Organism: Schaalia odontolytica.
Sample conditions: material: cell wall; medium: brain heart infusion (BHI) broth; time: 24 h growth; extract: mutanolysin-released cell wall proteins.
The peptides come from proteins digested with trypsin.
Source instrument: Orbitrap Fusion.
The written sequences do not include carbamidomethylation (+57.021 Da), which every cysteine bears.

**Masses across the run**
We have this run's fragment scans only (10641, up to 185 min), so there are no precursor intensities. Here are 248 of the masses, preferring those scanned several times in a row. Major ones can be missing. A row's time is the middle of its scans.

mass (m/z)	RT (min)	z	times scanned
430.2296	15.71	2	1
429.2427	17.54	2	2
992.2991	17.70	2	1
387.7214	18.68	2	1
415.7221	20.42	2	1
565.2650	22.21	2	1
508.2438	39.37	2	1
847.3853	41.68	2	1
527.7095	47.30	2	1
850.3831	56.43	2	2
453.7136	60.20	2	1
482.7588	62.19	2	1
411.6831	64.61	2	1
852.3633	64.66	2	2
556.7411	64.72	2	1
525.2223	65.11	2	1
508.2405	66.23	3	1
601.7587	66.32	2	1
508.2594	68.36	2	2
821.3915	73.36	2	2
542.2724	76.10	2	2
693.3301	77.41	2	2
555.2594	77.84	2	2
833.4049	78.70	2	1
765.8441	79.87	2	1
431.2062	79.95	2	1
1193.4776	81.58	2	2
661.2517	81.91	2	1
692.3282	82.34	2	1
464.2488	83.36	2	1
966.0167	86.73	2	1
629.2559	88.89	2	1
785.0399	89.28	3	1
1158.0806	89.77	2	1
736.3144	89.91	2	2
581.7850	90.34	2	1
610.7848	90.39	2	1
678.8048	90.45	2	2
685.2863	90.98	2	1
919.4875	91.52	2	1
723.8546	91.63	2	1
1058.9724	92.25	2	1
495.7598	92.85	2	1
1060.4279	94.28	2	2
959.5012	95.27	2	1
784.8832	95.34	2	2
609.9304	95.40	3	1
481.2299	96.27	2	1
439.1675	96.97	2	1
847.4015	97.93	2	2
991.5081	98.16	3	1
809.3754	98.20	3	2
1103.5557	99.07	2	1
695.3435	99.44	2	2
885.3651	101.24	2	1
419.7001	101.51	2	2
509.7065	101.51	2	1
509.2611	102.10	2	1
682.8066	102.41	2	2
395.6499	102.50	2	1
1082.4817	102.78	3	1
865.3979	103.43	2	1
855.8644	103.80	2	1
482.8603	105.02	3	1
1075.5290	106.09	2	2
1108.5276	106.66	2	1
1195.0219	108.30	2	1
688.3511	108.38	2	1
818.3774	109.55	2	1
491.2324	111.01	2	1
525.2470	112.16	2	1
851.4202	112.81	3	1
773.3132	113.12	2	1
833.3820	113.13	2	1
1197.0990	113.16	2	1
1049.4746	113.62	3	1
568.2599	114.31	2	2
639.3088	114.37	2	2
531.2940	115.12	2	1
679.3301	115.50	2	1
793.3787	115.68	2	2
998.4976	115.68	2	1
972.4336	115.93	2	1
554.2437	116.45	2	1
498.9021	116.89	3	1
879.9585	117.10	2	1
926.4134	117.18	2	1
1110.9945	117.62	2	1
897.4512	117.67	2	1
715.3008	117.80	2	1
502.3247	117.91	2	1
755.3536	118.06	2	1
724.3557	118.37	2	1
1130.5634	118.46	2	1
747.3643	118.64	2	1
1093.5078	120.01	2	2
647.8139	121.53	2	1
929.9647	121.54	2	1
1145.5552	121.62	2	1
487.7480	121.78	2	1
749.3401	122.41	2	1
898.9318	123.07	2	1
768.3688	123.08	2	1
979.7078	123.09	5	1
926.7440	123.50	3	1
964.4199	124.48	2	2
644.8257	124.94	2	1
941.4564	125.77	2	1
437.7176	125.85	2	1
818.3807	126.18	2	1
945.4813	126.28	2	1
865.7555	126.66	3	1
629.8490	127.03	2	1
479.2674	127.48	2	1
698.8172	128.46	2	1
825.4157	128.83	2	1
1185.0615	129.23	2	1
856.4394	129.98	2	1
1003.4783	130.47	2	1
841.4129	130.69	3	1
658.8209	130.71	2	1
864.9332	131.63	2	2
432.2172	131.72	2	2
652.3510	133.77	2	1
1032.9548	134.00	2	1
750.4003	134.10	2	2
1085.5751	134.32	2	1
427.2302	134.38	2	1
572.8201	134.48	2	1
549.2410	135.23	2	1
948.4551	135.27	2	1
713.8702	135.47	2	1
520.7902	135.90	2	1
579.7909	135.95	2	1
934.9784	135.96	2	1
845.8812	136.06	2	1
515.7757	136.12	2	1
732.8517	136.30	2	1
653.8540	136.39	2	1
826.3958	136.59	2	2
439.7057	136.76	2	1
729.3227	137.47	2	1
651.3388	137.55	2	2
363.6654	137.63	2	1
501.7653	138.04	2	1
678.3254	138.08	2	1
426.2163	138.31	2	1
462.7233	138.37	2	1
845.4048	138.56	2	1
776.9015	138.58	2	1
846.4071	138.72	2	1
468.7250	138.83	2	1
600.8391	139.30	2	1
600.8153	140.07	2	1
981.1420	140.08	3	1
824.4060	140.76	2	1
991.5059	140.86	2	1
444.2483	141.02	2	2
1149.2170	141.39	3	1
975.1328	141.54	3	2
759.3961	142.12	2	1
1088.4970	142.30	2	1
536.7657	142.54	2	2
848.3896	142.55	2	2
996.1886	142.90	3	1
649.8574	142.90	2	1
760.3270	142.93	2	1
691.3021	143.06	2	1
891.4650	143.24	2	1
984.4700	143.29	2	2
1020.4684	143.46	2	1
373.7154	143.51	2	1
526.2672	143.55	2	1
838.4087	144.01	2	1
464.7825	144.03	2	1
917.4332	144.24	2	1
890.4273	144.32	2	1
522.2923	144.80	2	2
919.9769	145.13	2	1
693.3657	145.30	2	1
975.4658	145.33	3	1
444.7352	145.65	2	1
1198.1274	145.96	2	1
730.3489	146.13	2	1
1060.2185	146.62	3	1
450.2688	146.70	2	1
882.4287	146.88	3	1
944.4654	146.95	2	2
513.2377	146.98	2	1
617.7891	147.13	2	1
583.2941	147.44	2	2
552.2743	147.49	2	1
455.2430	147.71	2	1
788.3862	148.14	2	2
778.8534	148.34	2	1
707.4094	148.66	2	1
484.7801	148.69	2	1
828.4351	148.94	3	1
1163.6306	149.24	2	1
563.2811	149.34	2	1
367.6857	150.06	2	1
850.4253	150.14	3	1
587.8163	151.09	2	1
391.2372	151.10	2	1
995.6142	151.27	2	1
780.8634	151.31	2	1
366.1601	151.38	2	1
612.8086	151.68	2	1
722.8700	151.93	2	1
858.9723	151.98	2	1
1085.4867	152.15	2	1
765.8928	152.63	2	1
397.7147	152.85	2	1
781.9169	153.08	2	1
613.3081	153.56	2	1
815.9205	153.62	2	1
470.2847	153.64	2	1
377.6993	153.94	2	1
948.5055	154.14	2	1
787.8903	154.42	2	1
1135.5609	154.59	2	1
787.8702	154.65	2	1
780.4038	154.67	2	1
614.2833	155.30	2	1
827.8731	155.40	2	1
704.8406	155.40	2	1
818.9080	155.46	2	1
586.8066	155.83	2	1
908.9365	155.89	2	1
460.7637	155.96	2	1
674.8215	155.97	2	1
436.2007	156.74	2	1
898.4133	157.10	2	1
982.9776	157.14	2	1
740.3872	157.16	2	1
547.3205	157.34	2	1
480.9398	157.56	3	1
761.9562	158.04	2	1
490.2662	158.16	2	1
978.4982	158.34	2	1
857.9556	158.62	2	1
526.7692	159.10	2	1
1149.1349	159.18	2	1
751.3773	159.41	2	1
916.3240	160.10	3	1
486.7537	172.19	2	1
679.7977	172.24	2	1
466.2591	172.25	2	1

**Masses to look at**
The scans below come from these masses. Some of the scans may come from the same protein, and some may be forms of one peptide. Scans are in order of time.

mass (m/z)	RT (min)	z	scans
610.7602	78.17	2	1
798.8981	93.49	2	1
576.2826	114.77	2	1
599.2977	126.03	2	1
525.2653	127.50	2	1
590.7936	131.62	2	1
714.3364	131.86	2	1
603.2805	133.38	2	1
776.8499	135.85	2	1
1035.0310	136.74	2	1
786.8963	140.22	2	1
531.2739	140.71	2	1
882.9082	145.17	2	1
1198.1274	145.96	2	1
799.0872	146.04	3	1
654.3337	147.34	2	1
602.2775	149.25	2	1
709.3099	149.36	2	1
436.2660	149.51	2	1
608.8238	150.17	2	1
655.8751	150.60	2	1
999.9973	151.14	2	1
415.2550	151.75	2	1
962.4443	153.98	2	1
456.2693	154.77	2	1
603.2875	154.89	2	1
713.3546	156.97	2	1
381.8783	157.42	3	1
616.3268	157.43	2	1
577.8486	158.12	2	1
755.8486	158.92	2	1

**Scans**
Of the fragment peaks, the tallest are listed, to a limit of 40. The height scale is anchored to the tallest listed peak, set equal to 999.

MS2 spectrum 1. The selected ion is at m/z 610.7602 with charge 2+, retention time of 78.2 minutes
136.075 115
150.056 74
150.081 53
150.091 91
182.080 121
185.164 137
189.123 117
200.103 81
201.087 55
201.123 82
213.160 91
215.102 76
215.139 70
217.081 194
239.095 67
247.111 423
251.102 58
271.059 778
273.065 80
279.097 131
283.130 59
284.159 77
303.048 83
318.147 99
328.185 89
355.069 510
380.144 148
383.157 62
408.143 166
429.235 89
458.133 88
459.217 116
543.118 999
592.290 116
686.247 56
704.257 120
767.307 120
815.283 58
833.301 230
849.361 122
Ions assigned: 189.12 is y2 +VA; 704.26 is b6; 833.30 is b7 +E; 458.13 is b4-H2O; 686.25 is b6-H2O; 815.28 is b7-H2O
Peptide call: EGCELDEAQVA
Confidence: moderate, 80%
Other candidates: something unlisted (very low, 20%)
From: Prevent-host-death family protein (APY09_01175, A0A0V8RY65), if the peptide is right

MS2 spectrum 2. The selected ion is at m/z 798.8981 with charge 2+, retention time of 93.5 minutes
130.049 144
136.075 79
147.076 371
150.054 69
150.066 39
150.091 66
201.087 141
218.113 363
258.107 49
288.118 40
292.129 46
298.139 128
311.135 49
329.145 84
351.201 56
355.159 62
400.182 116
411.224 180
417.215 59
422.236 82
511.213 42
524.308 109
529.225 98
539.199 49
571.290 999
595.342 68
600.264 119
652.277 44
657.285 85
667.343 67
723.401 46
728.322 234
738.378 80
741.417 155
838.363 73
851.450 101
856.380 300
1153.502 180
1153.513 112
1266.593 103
Ions assigned: 147.08 is y1 +Q; 218.11 is y2 +A; 741.42 is y7; 258.11 is b3 +GAE; 329.15 is b4 +A; 400.18 is b5 +A; 529.23 is b6 +E; 600.26 is b7 +A; 657.29 is b8 +G; 728.32 is b9 +A; 856.38 is b10 +Q; 1153.51 is b13 +PAE; 1266.59 is b14 +I; 130.05 is y1-NH3; 201.09 is y2-NH3; 723.40 is y7-H2O; 311.14 is b4-H2O; 511.21 is b6-H2O; 838.36 is b10-H2O; 298.14 is internal PAE; 411.22 is internal PAEI; 524.31 is internal PAEII; 595.34 is internal PAEIIA
Peptide call: GAEAAEAGAQPAEIIAQ
Confidence: very high, 99%
From: Pantothenate synthetase (panC, A0A0V8RYE7)

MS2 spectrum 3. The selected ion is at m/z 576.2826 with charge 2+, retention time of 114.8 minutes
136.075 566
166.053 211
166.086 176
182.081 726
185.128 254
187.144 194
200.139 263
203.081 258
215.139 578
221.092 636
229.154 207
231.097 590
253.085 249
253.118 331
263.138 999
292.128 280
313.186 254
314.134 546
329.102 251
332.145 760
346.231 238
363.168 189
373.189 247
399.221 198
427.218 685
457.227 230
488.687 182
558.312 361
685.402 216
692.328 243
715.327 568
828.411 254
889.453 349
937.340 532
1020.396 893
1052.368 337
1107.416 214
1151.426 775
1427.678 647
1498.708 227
Ions assigned: 182.08 is y1 +Y; 253.12 is y2 +A; 715.33 is b6; 828.41 is b7 +I; 200.14 is a2; 136.08 is imm. Y
Peptide call: NLTEEQIAAY
Confidence: moderate, 80%
Other candidates: something unlisted (very low, 20%)
From: Glutamate--tRNA ligase (gltX, A0A0V8RT08), if the peptide is right

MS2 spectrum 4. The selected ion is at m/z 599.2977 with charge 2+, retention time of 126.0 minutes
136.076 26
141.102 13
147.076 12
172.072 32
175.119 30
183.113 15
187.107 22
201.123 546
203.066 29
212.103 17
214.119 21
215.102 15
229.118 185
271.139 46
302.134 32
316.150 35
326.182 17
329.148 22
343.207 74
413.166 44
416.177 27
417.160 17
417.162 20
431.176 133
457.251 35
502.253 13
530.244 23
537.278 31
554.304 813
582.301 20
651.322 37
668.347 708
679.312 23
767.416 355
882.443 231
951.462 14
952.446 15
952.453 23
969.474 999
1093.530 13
Ions assigned: 175.12 is y1 +R; 343.21 is y3 +PA; 457.25 is y4 +N; 554.30 is y5 +P; 668.35 is y6 +N; 767.42 is y7 +V; 882.44 is y8 +D; 969.47 is y9 +S; 229.12 is b2 +DI; 316.15 is b3 +S; 431.18 is b4 +D; 530.24 is b5 +V; 326.18 is y3-NH3; 537.28 is y5-NH3; 651.32 is y6-NH3; 951.46 is y9-H2O; 413.17 is b4-H2O; 201.12 is a2; 502.25 is a5; 187.11 is internal DV-CO; 203.07 is internal SD; 212.10 is internal NP; 214.12 is internal VN; 215.10 is internal DV; 302.13 is internal SDV; 329.15 is internal DVN; 416.18 is internal SDVN
Peptide call: DISDVNPNPAR
Confidence: very high, 99%
From: Glutamate--tRNA ligase (gltX, A0A0V8RT08)

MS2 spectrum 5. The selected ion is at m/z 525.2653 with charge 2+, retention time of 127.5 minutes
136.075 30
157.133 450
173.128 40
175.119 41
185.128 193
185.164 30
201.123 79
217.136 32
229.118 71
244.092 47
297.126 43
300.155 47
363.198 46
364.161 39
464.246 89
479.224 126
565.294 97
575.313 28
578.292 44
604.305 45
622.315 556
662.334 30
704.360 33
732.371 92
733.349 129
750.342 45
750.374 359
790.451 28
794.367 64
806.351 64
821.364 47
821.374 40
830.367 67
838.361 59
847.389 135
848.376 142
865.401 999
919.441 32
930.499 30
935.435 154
Ions assigned: 175.12 is y1 +R; 363.20 is y3 +ST; 464.25 is y4 +T; 565.29 is y5 +T; 622.32 is y6 +G; 750.37 is y7 +Q; 865.40 is y8 +D; 185.13 is b2 +AI; 300.16 is b3 +D; 604.31 is y6-H2O; 733.35 is y7-NH3; 847.39 is y8-H2O; 848.38 is y8-NH3; 157.13 is a2; 201.12 is internal ID-CO; 229.12 is internal ID; 244.09 is internal DQ
Peptide call: AIDQGTTSTR
Confidence: very high, 99%
From: Glycerol kinase (glpK, A0A0V8RY90)

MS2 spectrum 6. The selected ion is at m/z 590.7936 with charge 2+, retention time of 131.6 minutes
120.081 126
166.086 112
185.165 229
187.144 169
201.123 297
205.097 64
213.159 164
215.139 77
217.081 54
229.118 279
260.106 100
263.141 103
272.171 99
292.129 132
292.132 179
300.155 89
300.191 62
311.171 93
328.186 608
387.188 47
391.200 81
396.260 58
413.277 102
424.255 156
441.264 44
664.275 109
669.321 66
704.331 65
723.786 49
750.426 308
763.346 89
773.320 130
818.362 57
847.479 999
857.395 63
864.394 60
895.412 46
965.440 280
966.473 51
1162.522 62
Ions assigned: 272.17 is y2 +PR; 750.43 is y8; 847.48 is y9 +P; 311.17 is internal VGPG
Peptide call: DSMPPAVGPGPR
Confidence: low, 60%
Other candidates: something unlisted (low, 40%)
From: Uncharacterized protein (CYJ22_01905, A0A2I1I2B7), if the peptide is right

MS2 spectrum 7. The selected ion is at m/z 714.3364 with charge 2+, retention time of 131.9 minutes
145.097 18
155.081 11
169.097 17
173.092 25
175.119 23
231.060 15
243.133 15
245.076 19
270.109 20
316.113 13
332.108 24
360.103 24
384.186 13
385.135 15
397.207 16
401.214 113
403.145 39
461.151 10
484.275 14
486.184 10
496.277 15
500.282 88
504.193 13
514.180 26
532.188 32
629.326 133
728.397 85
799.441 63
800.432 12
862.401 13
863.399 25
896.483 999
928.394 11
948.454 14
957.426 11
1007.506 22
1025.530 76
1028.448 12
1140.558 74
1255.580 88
Ions assigned: 175.12 is y1 +R; 401.21 is y3 +PE; 500.28 is y4 +V; 629.33 is y5 +E; 728.40 is y6 +V; 799.44 is y7 +A; 896.48 is y8 +P; 1025.53 is y9 +E; 1140.56 is y10 +D; 1255.58 is y11 +D; 173.09 is b2 +AT; 403.15 is b4 +DD; 532.19 is b5 +E; 928.39 is b9; 384.19 is y3-NH3; 1007.51 is y9-H2O; 155.08 is b2-H2O; 270.11 is b3-H2O; 385.14 is b4-H2O; 514.18 is b5-H2O; 145.10 is a2; 504.19 is a5; 169.10 is internal PA; 231.06 is internal DD; 245.08 is internal DE; 332.11 is internal TDD; 360.10 is internal DDE; 397.21 is internal EPAV; 461.15 is internal TDDE; 496.28 is internal PAVEV
Peptide call: ATDDEPAVEVPER
Confidence: very high, 99%
From: Prevent-host-death family protein (APY09_01175, A0A0V8RY65)

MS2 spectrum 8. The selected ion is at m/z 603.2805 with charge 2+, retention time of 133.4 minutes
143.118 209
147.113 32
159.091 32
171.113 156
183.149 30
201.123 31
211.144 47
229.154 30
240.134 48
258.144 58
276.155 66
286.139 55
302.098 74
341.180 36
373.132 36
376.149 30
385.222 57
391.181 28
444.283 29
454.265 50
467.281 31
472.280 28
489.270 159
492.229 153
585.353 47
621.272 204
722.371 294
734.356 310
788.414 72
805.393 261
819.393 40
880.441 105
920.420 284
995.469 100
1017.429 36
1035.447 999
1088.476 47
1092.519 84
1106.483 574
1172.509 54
Ions assigned: 147.11 is y1 +K; 276.16 is y2 +E; 391.18 is y3 +D; 492.23 is y4 +T; 621.27 is y5 +E; 734.36 is y6 +L; 805.39 is y7 +A; 920.42 is y8 +D; 1035.45 is y9 +D; 1106.48 is y10 +A; 171.11 is b2 +VA; 286.14 is b3 +D; 1017.43 is y9-H2O; 1088.48 is y10-H2O; 143.12 is a2; 258.14 is a3; 302.10 is internal ADD; 373.13 is internal ADDA
Peptide call: VADDALETDEK
Confidence: very high, 99%
From: Glutamate--tRNA ligase (gltX, A0A0V8RT08)

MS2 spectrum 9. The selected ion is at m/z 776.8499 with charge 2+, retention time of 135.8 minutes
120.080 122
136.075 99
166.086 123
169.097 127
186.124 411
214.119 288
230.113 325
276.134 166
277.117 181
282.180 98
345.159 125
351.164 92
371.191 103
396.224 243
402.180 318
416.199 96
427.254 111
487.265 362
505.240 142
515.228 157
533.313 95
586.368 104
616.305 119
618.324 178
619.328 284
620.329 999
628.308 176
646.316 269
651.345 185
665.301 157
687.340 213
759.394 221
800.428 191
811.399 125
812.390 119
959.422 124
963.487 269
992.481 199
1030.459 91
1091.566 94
Ions assigned: 487.27 is y4; 616.31 is y5 +E; 687.34 is y6 +A; 800.43 is y7 +L; 963.49 is y8 +Y; 136.08 is imm. Y
Peptide call: TDDEEYLAEPSQR
Confidence: high, 85%
Other candidates: something unlisted (very low, 15%)
From: Prevent-host-death family protein (APY09_01175, A0A0V8RY65)

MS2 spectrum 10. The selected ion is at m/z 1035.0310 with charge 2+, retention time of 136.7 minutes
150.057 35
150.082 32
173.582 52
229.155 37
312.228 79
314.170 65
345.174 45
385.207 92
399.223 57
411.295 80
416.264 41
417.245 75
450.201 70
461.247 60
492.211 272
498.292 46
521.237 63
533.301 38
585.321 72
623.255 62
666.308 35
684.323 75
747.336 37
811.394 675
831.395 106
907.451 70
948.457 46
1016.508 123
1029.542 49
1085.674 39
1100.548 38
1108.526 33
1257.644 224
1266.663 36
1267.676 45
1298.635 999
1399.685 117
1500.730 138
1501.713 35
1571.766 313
Ions assigned: 1298.64 is y12; 1399.69 is y13 +T; 1500.73 is y14 +T; 1571.77 is y15 +A; 314.17 is b3 +VVD; 385.21 is b4 +A; 498.29 is b5 +I; 399.22 is internal VDAI
Peptide call: VVDAIATTPTGAQDRPVTEQ
Confidence: high, 90%
From: Peptidyl-prolyl cis-trans isomerase (APY09_03105, A0A0V8RZD3)

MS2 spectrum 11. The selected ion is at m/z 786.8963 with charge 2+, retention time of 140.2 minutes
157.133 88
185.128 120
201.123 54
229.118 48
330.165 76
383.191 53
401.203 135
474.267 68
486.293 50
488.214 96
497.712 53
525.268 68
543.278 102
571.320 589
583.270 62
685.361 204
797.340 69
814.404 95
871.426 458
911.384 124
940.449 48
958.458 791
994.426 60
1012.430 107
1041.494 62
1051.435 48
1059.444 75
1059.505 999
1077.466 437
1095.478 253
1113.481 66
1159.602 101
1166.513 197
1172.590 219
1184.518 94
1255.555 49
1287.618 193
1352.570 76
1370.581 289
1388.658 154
Ions assigned: 474.27 is y4; 571.32 is y5 +P; 685.36 is y6 +N; 814.40 is y7 +E; 871.43 is y8 +G; 958.46 is y9 +S; 1059.51 is y10 +T; 1172.59 is y11 +L; 1287.62 is y12 +D; 1388.66 is y13 +T; 185.13 is b2 +AL; 401.20 is b4 +TD; 940.45 is y9-H2O; 1041.49 is y10-H2O; 383.19 is b4-H2O; 157.13 is a2; 201.12 is internal DL-CO; 229.12 is internal DL; 330.17 is internal LTD
Peptide call: ALTDLTSGENPPTTR
Confidence: very high, 99%
From: Prevent-host-death family protein (APY09_01175, A0A0V8RY65)

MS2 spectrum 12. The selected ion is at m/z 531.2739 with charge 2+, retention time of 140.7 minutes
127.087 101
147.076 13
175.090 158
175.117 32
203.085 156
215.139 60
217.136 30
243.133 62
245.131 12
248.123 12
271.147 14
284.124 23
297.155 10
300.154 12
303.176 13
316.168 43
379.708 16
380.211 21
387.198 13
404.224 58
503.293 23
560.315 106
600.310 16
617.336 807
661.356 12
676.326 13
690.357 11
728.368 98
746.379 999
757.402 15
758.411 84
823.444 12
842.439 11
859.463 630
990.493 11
Ions assigned: 175.12 is y1 +R; 303.18 is y2 +Q; 404.22 is y3 +T; 503.29 is y4 +V; 560.32 is y5 +G; 617.34 is y6 +G; 746.38 is y7 +E; 859.46 is y8 +I; 203.09 is b2 +AM; 316.17 is b3 +I; 387.20 is y3-NH3; 600.31 is y6-NH3; 728.37 is y7-H2O; 842.44 is y8-NH3; 175.09 is a2; 215.14 is internal IE-CO; 217.14 is internal MI-CO; 243.13 is internal IE; 245.13 is internal MI; 300.15 is internal IEG
Peptide call: AMIEGGVTQR
Confidence: very high, 99%
From: Glucosamine-6-phosphate deaminase (nagB, A0A0V8RQS3)

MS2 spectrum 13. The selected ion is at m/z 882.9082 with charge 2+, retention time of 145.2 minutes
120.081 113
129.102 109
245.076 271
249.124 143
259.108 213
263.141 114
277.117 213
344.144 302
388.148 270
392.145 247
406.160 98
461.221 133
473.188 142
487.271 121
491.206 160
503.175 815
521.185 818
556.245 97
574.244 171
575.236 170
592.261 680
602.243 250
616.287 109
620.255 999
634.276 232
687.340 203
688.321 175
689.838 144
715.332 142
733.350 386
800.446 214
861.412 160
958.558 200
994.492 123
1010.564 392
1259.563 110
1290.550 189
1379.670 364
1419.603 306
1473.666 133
Ions assigned: 487.27 is y4; 687.34 is y6 +AE
Peptide call: VLTDDEEYLAEPSQR
Confidence: low, 50%
Other candidates: something unlisted (low, 50%)
From: Prevent-host-death family protein (APY09_01175, A0A0V8RY65), if the peptide is right

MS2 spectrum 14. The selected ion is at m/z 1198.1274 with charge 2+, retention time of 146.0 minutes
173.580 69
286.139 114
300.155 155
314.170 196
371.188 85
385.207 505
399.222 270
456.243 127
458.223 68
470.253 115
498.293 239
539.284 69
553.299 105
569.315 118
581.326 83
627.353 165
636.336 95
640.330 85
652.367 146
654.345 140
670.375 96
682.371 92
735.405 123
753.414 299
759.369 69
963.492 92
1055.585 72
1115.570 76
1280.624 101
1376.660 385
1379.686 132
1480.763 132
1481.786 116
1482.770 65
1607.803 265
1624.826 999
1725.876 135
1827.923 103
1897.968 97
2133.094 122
Against scan 10, the neutral mass is about 326.19 Da heavier. Shared peaks include scan 10's b3, b4 and b5. Moved by the same mass: that scan's y12 to 1624.83 (y15 here), y13 to 1725.88 (y16 here), y15 to 1897.97 (y18 here).
Ions assigned: 1055.59 is y9; 1624.83 is y15; 1725.88 is y16 +T; 1897.97 is y18 +AT; 314.17 is b3 +VVD; 385.21 is b4 +A; 498.29 is b5 +I; 670.38 is b7 +AT; 456.24 is y4-NH3; 1607.80 is y15-NH3; 652.37 is b7-H2O; 753.41 is b8-H2O; 2133.09 is b21-NH3; 286.14 is internal VDA; 300.16 is internal DAI; 399.22 is internal VDAI; 458.22 is internal VTEQ; 654.35 is internal PVTEQV
Peptide call: VVDAIATTPTGAQDRPVTEQVIN
Confidence: high, 90%
From: Peptidyl-prolyl cis-trans isomerase (APY09_03105, A0A0V8RZD3)

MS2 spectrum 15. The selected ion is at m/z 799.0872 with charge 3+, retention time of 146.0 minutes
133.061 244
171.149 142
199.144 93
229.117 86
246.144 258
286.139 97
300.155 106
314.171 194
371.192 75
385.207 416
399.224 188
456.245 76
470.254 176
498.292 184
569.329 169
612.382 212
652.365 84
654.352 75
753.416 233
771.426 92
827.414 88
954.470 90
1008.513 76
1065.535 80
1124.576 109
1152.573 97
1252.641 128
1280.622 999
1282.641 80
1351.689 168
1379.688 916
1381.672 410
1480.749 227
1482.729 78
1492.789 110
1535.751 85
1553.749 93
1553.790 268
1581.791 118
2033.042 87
Same neutral mass as scan 14, in a different charge state and at about the same time. The peaks in common include scan 14's b3, b4 and b5.
Ions assigned: 133.06 is y1 +N; 246.14 is y2 +I; 199.14 is b2 +VV; 314.17 is b3 +D; 385.21 is b4 +A; 498.29 is b5 +I; 569.33 is b6 +A; 771.43 is b8 +TT; 229.12 is y2-NH3; 456.25 is y4-NH3; 1351.69 is y12-H2O; 652.37 is b7-H2O; 753.42 is b8-H2O; 2033.04 is b20-H2O; 171.15 is a2; 286.14 is internal VDA; 300.16 is internal DAI; 371.19 is internal DAIA; 399.22 is internal VDAI
Peptide call: VVDAIATTPTGAQDRPVTEQVIN
Confidence: high, 90%
From: Peptidyl-prolyl cis-trans isomerase (APY09_03105, A0A0V8RZD3)

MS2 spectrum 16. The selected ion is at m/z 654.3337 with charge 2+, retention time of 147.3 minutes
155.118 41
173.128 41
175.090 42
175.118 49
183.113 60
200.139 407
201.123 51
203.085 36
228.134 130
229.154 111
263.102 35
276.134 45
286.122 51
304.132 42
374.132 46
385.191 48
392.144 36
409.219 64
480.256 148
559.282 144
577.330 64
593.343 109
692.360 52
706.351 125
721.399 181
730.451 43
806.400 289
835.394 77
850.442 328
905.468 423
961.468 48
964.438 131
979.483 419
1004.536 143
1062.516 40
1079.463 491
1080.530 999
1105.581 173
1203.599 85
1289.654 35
Ions assigned: 175.12 is y1 +R; 409.22 is y3 +AY; 480.26 is y4 +A; 593.34 is y5 +I; 721.40 is y6 +Q; 850.44 is y7 +E; 979.48 is y8 +E; 1080.53 is y9 +T; 228.13 is b2 +NL; 961.47 is y8-H2O; 1062.52 is y9-H2O; 200.14 is a2
Peptide call: NLTEEQIAAYR
Confidence: very high, 99%
From: Glutamate--tRNA ligase (gltX, A0A0V8RT08)

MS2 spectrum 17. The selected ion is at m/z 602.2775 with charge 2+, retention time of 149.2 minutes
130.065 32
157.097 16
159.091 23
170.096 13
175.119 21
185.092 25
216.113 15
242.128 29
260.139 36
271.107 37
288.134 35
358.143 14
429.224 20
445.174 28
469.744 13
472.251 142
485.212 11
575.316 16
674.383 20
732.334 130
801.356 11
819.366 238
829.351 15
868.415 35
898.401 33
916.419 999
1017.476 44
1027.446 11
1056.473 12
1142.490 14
Ions assigned: 175.12 is y1 +R; 472.25 is y4 +PAE; 732.33 is y6 +ME; 819.37 is y7 +S; 916.42 is y8 +P; 288.13 is b2 +WT; 829.35 is b7; 801.36 is y7-H2O; 898.40 is y8-H2O; 260.14 is a2; 157.10 is internal PS-CO; 185.09 is internal PS; 358.14 is internal MEP; 445.17 is internal PSME; 159.09 is imm. W
Peptide call: WTPSMEPAER
Confidence: very high, 99%
From: Glycerol kinase (glpK, A0A0V8RY90)

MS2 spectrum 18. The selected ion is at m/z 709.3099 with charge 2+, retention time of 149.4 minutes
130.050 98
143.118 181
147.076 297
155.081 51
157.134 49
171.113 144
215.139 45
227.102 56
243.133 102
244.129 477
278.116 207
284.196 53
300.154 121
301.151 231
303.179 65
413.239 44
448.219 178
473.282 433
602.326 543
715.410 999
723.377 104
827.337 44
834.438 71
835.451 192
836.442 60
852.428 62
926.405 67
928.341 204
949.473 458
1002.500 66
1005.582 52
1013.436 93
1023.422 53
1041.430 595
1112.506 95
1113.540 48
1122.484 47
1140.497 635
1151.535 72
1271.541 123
Ions assigned: 147.08 is y1 +Q; 278.12 is y2 +M; 928.34 is b9; 1041.43 is b10 +L; 1140.50 is b11 +V; 1271.54 is b12 +M; 130.05 is y1-NH3; 1023.42 is b10-H2O; 1122.48 is b11-H2O; 244.13 is a3; 1013.44 is a10; 1112.51 is a11
Peptide call: VDGGMTHDDLVMQ
Confidence: moderate, 80%
Other candidates: something unlisted (very low, 20%)
From: Glycerol kinase (glpK, A0A0V8RY90), if the peptide is right

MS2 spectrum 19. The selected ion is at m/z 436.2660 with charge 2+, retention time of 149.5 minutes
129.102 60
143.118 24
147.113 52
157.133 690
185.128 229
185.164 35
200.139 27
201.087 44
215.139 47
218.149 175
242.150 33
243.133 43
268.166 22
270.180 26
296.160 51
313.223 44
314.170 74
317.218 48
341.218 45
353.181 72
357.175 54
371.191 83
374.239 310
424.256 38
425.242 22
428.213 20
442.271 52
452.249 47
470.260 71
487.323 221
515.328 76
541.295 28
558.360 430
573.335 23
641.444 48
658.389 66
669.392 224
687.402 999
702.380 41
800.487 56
Ions assigned: 147.11 is y1 +K; 218.15 is y2 +A; 317.22 is y3 +V; 374.24 is y4 +G; 487.32 is y5 +I; 558.36 is y6 +A; 687.40 is y7 +E; 800.49 is y8 +L; 185.13 is b2 +AL; 314.17 is b3 +E; 129.10 is y1-H2O; 200.14 is y2-H2O; 669.39 is y7-H2O; 296.16 is b3-H2O; 157.13 is a2; 201.09 is internal EA; 215.14 is internal LE-CO; 242.15 is internal AIG; 243.13 is internal LE; 270.18 is internal IGV; 341.22 is internal AIGV; 371.19 is internal EAIG
Peptide call: ALEAIGVAK
Confidence: very high, 99%
From: Glutamate--tRNA ligase (gltX, A0A0V8RT08)

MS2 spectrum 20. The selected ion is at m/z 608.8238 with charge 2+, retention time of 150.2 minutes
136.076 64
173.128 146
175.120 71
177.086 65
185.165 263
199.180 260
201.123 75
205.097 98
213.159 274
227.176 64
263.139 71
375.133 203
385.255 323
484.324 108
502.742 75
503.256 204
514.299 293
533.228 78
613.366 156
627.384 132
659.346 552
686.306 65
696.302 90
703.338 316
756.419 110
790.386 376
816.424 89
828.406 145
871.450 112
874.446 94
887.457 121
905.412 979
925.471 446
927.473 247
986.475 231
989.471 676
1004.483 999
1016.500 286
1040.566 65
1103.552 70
Ions assigned: 175.12 is y1 +R; 385.26 is y3 +PL; 484.32 is y4 +V; 613.37 is y5 +E; 874.45 is y7 +NM(ox); 989.47 is y8 +D; 227.18 is b2 +LI; 925.47 is y8-CH4SO; 199.18 is a2
Peptide call: LIDNM(ox)EVPLR at M+1
Confidence: very high, 99%
From: Pantothenate synthetase (panC, A0A0V8RYE7)

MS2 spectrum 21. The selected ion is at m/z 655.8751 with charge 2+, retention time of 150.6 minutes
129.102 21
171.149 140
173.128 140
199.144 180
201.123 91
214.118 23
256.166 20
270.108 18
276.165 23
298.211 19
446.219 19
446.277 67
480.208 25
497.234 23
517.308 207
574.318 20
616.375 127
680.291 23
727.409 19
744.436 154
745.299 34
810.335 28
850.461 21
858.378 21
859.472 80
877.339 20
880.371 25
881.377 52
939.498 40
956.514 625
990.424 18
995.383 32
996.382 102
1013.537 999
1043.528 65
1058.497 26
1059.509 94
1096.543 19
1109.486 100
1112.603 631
Ions assigned: 276.17 is y2 +TR; 517.31 is y5 +AGL; 616.38 is y6 +V; 744.44 is y7 +Q; 956.51 is y9 +PD; 1013.54 is y10 +G; 1112.60 is y11 +V; 199.14 is b2 +VV; 298.21 is b3 +V; 727.41 is y7-NH3; 171.15 is a2; 256.17 is internal VVG; 270.11 is internal GPD
Peptide call: VVVGPDQVAGLTR
Confidence: very high, 99%
From: Prevent-host-death family protein (APY09_01175, A0A0V8RY65)

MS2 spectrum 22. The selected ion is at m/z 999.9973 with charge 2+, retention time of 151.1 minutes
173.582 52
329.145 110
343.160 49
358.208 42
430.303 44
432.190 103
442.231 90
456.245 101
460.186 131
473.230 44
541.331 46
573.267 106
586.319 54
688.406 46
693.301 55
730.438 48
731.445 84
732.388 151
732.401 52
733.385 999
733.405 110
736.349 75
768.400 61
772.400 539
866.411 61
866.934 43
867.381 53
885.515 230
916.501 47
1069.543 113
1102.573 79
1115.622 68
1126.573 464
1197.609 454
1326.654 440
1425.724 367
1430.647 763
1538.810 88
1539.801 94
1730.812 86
Ions assigned: 1430.65 is y14; 343.16 is b4; 456.25 is b5 +L
Peptide call: GIGDLIPSQQDAVEAASDGR
Confidence: low, 45%
Other candidates: something unlisted (low, 55%)
From: Prevent-host-death family protein (APY09_01175, A0A0V8RY65), if the peptide is right

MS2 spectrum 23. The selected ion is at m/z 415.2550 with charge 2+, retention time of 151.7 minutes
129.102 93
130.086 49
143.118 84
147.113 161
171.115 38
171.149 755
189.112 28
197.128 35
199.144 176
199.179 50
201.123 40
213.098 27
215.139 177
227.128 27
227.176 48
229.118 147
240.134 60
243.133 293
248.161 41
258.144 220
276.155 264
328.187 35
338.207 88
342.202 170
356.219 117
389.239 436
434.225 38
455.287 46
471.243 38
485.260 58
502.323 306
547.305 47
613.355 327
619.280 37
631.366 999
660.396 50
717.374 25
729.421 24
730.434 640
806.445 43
Ions assigned: 147.11 is y1 +K; 276.16 is y2 +E; 389.24 is y3 +L; 502.32 is y4 +I; 631.37 is y5 +E; 730.43 is y6 +V; 199.14 is b2 +VV; 328.19 is b3 +E; 129.10 is y1-H2O; 130.09 is y1-NH3; 258.14 is y2-H2O; 613.36 is y5-H2O; 171.15 is a2; 199.18 is internal IL-CO; 201.12 is internal VE-CO; 215.14 is internal EI-CO; 227.18 is internal IL; 229.12 is internal VE; 243.13 is internal EI; 338.21 is internal EIL-H2O; 342.20 is internal VEI; 356.22 is internal EIL; 455.29 is internal VEIL; 485.26 is internal EILE
Peptide call: VVEILEK
Confidence: very high, 99%
From: Small ribosomal subunit protein uS17 (rpsQ, A0A0V8RY48)

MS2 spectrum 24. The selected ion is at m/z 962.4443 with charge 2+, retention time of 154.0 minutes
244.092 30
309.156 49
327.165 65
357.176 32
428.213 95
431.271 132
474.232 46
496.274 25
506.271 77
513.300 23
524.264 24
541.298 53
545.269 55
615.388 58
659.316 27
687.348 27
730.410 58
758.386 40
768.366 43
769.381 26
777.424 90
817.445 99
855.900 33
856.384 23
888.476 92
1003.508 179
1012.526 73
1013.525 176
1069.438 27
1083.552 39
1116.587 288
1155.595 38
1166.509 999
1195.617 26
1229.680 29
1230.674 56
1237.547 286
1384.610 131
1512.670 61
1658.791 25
Ions assigned: 506.27 is y4; 768.37 is y6 +FD; 1069.44 is y9 +GED; 1166.51 is y10 +P; 1237.55 is y11 +A; 1384.61 is y12 +F; 1512.67 is y13 +Q; 855.90 is y15^2+ +PT; 687.35 is b6; 758.39 is b7 +A; 309.16 is internal PTQ-H2O; 327.17 is internal PTQ; 474.23 is internal PTQF; 545.27 is internal PTQFA
Peptide call: VNPTQFAPGEDFDAYPR
Confidence: very high, 99%
From: Pantothenate synthetase (panC, A0A0V8RYE7)

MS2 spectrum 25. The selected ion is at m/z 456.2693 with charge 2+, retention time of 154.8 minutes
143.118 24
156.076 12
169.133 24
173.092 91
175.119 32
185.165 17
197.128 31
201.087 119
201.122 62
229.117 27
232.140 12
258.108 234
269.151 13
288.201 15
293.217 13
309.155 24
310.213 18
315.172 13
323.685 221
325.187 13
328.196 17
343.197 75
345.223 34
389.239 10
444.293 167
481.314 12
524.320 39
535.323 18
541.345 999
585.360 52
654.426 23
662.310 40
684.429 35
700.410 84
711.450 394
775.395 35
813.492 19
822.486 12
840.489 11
Ions assigned: 175.12 is y1 +R; 232.14 is y2 +G; 345.22 is y3 +L; 444.29 is y4 +V; 541.35 is y5 +P; 654.43 is y6 +L; 711.45 is y7 +G; 840.49 is y8 +E; 201.09 is b2 +AE; 258.11 is b3 +G; 328.20 is y3-NH3; 524.32 is y5-NH3; 822.49 is y8-H2O; 173.09 is a2; 169.13 is internal PV-CO; 197.13 is internal PV; 310.21 is internal LPV
Peptide call: AEGLPVLGR
Confidence: very high, 99%
From: Uncharacterized protein (CYJ22_01905, A0A2I1I2B7)

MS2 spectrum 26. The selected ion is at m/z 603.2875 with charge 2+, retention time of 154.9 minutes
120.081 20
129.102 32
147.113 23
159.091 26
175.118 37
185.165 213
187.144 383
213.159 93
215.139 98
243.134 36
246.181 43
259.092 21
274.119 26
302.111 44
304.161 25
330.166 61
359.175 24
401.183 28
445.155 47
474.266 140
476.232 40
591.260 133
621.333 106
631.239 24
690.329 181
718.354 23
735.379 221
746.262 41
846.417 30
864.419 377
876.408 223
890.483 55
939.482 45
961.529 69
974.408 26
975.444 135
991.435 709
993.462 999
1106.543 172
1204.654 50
Ions assigned: 147.11 is y1 +K; 246.18 is y2 +V; 476.23 is y4 +DD; 591.26 is y5 +D; 690.33 is y6 +V; 876.41 is y7 +W; 991.44 is y8 +D; 215.14 is b2 +TL; 330.17 is b3 +D; 129.10 is y1-H2O; 974.41 is y8-NH3; 187.14 is a2; 401.18 is internal DWV; 445.16 is internal VDDD; 159.09 is imm. W
Peptide call: TLDWVDDDVK
Confidence: very high, 99%
From: Glycerol kinase (glpK, A0A0V8RY90)

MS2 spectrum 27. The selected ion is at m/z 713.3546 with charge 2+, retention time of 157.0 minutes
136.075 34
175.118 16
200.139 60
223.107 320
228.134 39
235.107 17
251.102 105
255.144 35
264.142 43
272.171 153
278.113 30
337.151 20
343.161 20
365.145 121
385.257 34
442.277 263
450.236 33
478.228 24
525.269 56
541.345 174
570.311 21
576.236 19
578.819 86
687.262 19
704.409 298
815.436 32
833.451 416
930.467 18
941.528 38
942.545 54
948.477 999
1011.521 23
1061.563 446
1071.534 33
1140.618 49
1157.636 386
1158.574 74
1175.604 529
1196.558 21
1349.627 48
Ions assigned: 175.12 is y1 +R; 272.17 is y2 +P; 385.26 is y3 +L; 442.28 is y4 +G; 541.35 is y5 +V; 704.41 is y6 +Y; 833.45 is y7 +E; 948.48 is y8 +D; 1061.56 is y9 +L; 1175.60 is y10 +N; 251.10 is b2 +SY; 365.15 is b3 +N; 478.23 is b4 +L; 255.14 is y2-NH3; 815.44 is y7-H2O; 930.47 is y8-H2O; 1158.57 is y10-NH3; 223.11 is a2; 337.15 is a3; 450.24 is a4; 200.14 is internal NL-CO; 228.13 is internal NL; 278.11 is internal YN; 343.16 is internal NLD; 136.08 is imm. Y
Peptide call: SYNLDEYVGLPR
Confidence: very high, 99%
From: Glucosamine-6-phosphate deaminase (nagB, A0A0V8RQS3)

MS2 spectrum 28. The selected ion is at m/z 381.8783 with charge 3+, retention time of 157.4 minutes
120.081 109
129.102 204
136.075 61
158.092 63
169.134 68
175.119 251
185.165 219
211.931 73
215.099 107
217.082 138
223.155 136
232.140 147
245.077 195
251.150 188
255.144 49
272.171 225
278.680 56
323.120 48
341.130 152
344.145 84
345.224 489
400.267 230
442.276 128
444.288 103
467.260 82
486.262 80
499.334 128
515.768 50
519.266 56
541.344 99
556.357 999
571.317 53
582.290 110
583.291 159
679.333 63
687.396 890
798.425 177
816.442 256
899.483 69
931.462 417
Ions assigned: 175.12 is y1 +R; 272.17 is y2 +P; 400.27 is y3 +K; 499.33 is y4 +V; 556.36 is y5 +G; 278.68 is y5^2+; 687.40 is y6 +M; 816.44 is y7 +E; 931.46 is y8 +D; 515.77 is y9^2+ +V; 158.09 is y1-NH3; 255.14 is y2-NH3; 798.43 is y7-H2O; 185.17 is a2; 217.08 is internal DE-CO; 245.08 is internal DE; 344.15 is internal VDE
Peptide call: IVDEMGVKPR
Confidence: very high, 99%
From: Glutamate--tRNA ligase (gltX, A0A0V8RT08)

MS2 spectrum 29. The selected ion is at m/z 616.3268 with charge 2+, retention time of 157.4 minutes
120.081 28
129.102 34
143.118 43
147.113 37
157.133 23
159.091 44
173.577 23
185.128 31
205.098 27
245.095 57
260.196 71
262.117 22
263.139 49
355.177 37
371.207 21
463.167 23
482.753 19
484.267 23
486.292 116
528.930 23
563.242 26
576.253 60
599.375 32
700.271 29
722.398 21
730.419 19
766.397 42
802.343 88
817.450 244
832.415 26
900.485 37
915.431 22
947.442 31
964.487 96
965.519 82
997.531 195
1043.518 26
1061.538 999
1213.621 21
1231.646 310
Ions assigned: 147.11 is y1 +K; 260.20 is y2 +I; 486.29 is y4 +PE; 599.38 is y5 +L; 730.42 is y6 +M; 817.45 is y7 +S; 964.49 is y8 +M(ox); 1061.54 is y9 +P; 129.10 is y1-H2O; 900.49 is y8-CH4SO; 1043.52 is y9-H2O; 143.12 is a2; 1231.65 is precursor; 245.10 is internal PM(ox); 463.17 is internal PM(ox)SM; 576.25 is internal PM(ox)SML
Peptide call: GIPM(ox)SMLPEIK
Confidence: very high, 99%
From: Glycerol kinase (glpK, A0A0V8RY90)

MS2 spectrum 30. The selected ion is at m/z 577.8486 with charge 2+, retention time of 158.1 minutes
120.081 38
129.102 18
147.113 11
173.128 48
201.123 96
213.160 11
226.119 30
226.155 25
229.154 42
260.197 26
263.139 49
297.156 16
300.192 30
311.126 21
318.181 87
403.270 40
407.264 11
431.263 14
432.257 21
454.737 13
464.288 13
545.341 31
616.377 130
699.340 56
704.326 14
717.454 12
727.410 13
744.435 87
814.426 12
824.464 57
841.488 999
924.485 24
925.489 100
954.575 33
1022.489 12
Ions assigned: 432.26 is y4; 545.34 is y5 +I; 616.38 is y6 +A; 744.44 is y7 +Q; 841.49 is y8 +P; 954.58 is y9 +I; 201.12 is b2 +SL; 727.41 is y7-NH3; 824.46 is y8-NH3; 173.13 is a2; 226.12 is internal PQ; 297.16 is internal PQA
Peptide call: SLIPQAITGVR
Confidence: very high, 99%
From: Prevent-host-death family protein (APY09_01175, A0A0V8RY65)

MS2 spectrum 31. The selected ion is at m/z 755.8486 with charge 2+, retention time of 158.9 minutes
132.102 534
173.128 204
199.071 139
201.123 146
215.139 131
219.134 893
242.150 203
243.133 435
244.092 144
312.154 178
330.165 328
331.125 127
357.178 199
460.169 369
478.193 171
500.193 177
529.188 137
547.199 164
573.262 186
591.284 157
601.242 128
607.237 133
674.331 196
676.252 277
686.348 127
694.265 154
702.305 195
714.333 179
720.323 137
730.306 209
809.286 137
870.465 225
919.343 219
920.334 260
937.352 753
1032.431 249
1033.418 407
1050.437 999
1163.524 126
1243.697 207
Ions assigned: 132.10 is y1 +L; 219.13 is y2 +S; 331.13 is b3 +DSQ; 460.17 is b4 +E; 547.20 is b5 +S; 694.27 is b6 +F; 809.29 is b7 +D; 937.35 is b8 +Q; 1050.44 is b9 +I; 1163.52 is b10 +I; 201.12 is y2-H2O; 330.17 is y3-H2O; 529.19 is b5-H2O; 676.25 is b6-H2O; 919.34 is b8-H2O; 920.33 is b8-NH3; 1032.43 is b9-H2O; 1033.42 is b9-NH3; 215.14 is internal IE-CO; 242.15 is internal QI; 243.13 is internal IE; 244.09 is internal DQ; 357.18 is internal DQI; 478.19 is internal SFDQ
Peptide call: DSQESFDQIIESL
Confidence: very high, 99%
From: Glutamate--tRNA ligase (gltX, A0A0V8RT08)

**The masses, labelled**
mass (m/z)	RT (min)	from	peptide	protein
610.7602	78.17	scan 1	EGCELDEAQVA (uncertain)	Prevent-host-death family protein (A0A0V8RY65), if the peptide is right
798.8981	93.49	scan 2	GAEAAEAGAQPAEIIAQ	panC
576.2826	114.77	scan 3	NLTEEQIAAY (uncertain)	gltX, if the peptide is right
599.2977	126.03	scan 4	DISDVNPNPAR	gltX
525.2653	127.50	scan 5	AIDQGTTSTR	glpK
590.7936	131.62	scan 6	DSMPPAVGPGPR (uncertain)	Uncharacterized protein (A0A2I1I2B7), if the peptide is right
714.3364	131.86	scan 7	ATDDEPAVEVPER	Prevent-host-death family protein (A0A0V8RY65)
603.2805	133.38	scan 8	VADDALETDEK	gltX
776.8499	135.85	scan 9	TDDEEYLAEPSQR	Prevent-host-death family protein (A0A0V8RY65)
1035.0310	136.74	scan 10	VVDAIATTPTGAQDRPVTEQ	Peptidyl-prolyl cis-trans isomerase (A0A0V8RZD3)
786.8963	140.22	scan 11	ALTDLTSGENPPTTR	Prevent-host-death family protein (A0A0V8RY65)
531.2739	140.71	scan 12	AMIEGGVTQR	nagB
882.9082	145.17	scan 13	VLTDDEEYLAEPSQR (uncertain)	Prevent-host-death family protein (A0A0V8RY65), if the peptide is right
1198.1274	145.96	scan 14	VVDAIATTPTGAQDRPVTEQVIN	Peptidyl-prolyl cis-trans isomerase (A0A0V8RZD3)
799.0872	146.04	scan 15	VVDAIATTPTGAQDRPVTEQVIN	Peptidyl-prolyl cis-trans isomerase (A0A0V8RZD3)
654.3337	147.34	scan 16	NLTEEQIAAYR	gltX
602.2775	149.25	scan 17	WTPSMEPAER	glpK
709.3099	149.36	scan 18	VDGGMTHDDLVMQ (uncertain)	glpK, if the peptide is right
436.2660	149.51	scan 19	ALEAIGVAK	gltX
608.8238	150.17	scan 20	LIDNM(ox)EVPLR at M+1	panC
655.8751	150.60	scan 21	VVVGPDQVAGLTR	Prevent-host-death family protein (A0A0V8RY65)
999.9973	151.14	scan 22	GIGDLIPSQQDAVEAASDGR (only a guess)	Prevent-host-death family protein (A0A0V8RY65), if the peptide is right
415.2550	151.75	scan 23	VVEILEK	rpsQ
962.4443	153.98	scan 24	VNPTQFAPGEDFDAYPR	panC
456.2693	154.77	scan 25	AEGLPVLGR	Uncharacterized protein (A0A2I1I2B7)
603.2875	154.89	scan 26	TLDWVDDDVK	glpK
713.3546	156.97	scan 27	SYNLDEYVGLPR	nagB
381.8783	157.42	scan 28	IVDEMGVKPR	gltX
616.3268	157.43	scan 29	GIPM(ox)SMLPEIK	glpK
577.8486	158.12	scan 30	SLIPQAITGVR	Prevent-host-death family protein (A0A0V8RY65)
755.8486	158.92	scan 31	DSQESFDQIIESL	gltX

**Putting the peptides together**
- Scans 2, 20 and 24: 3 peptides of Pantothenate synthetase (panC, A0A0V8RYE7). These scans cover residues 58-74, 210-226 and 291-300 of its 317 residues.
- Scans 4, 8, 16, 19, 28 and 31: 6 peptides of Glutamate--tRNA ligase (gltX, A0A0V8RT08). These scans cover residues 57-69, 142-152, 235-243, 312-322, 400-410 and 449-458 of its 501 residues. Scan 3 may belong here too.
- Scans 5, 17, 26 and 29: 4 peptides of Glycerol kinase (glpK, A0A0V8RY90). These scans cover residues 9-18, 212-222, 474-483 and 497-506 of its 506 residues. Scan 18 may belong here too.
- Scans 7, 9, 11, 21 and 30: 5 peptides of Prevent-host-death family protein (APY09_01175, A0A0V8RY65). These scans cover residues 418-432, 756-766, 1002-1014, 1156-1168 and 1217-1229 of its 1398 residues. Scans 1, 13 and 22 may belong here too.
- Scans 10, 14 and 15: 2 peptides of Peptidyl-prolyl cis-trans isomerase (APY09_03105, A0A0V8RZD3). These scans cover residues 145-167 of its 173 residues.
- Scans 12 and 27: 2 peptides of Glucosamine-6-phosphate deaminase (nagB, A0A0V8RQS3). These scans cover residues 63-74 and 209-218 of its 257 residues.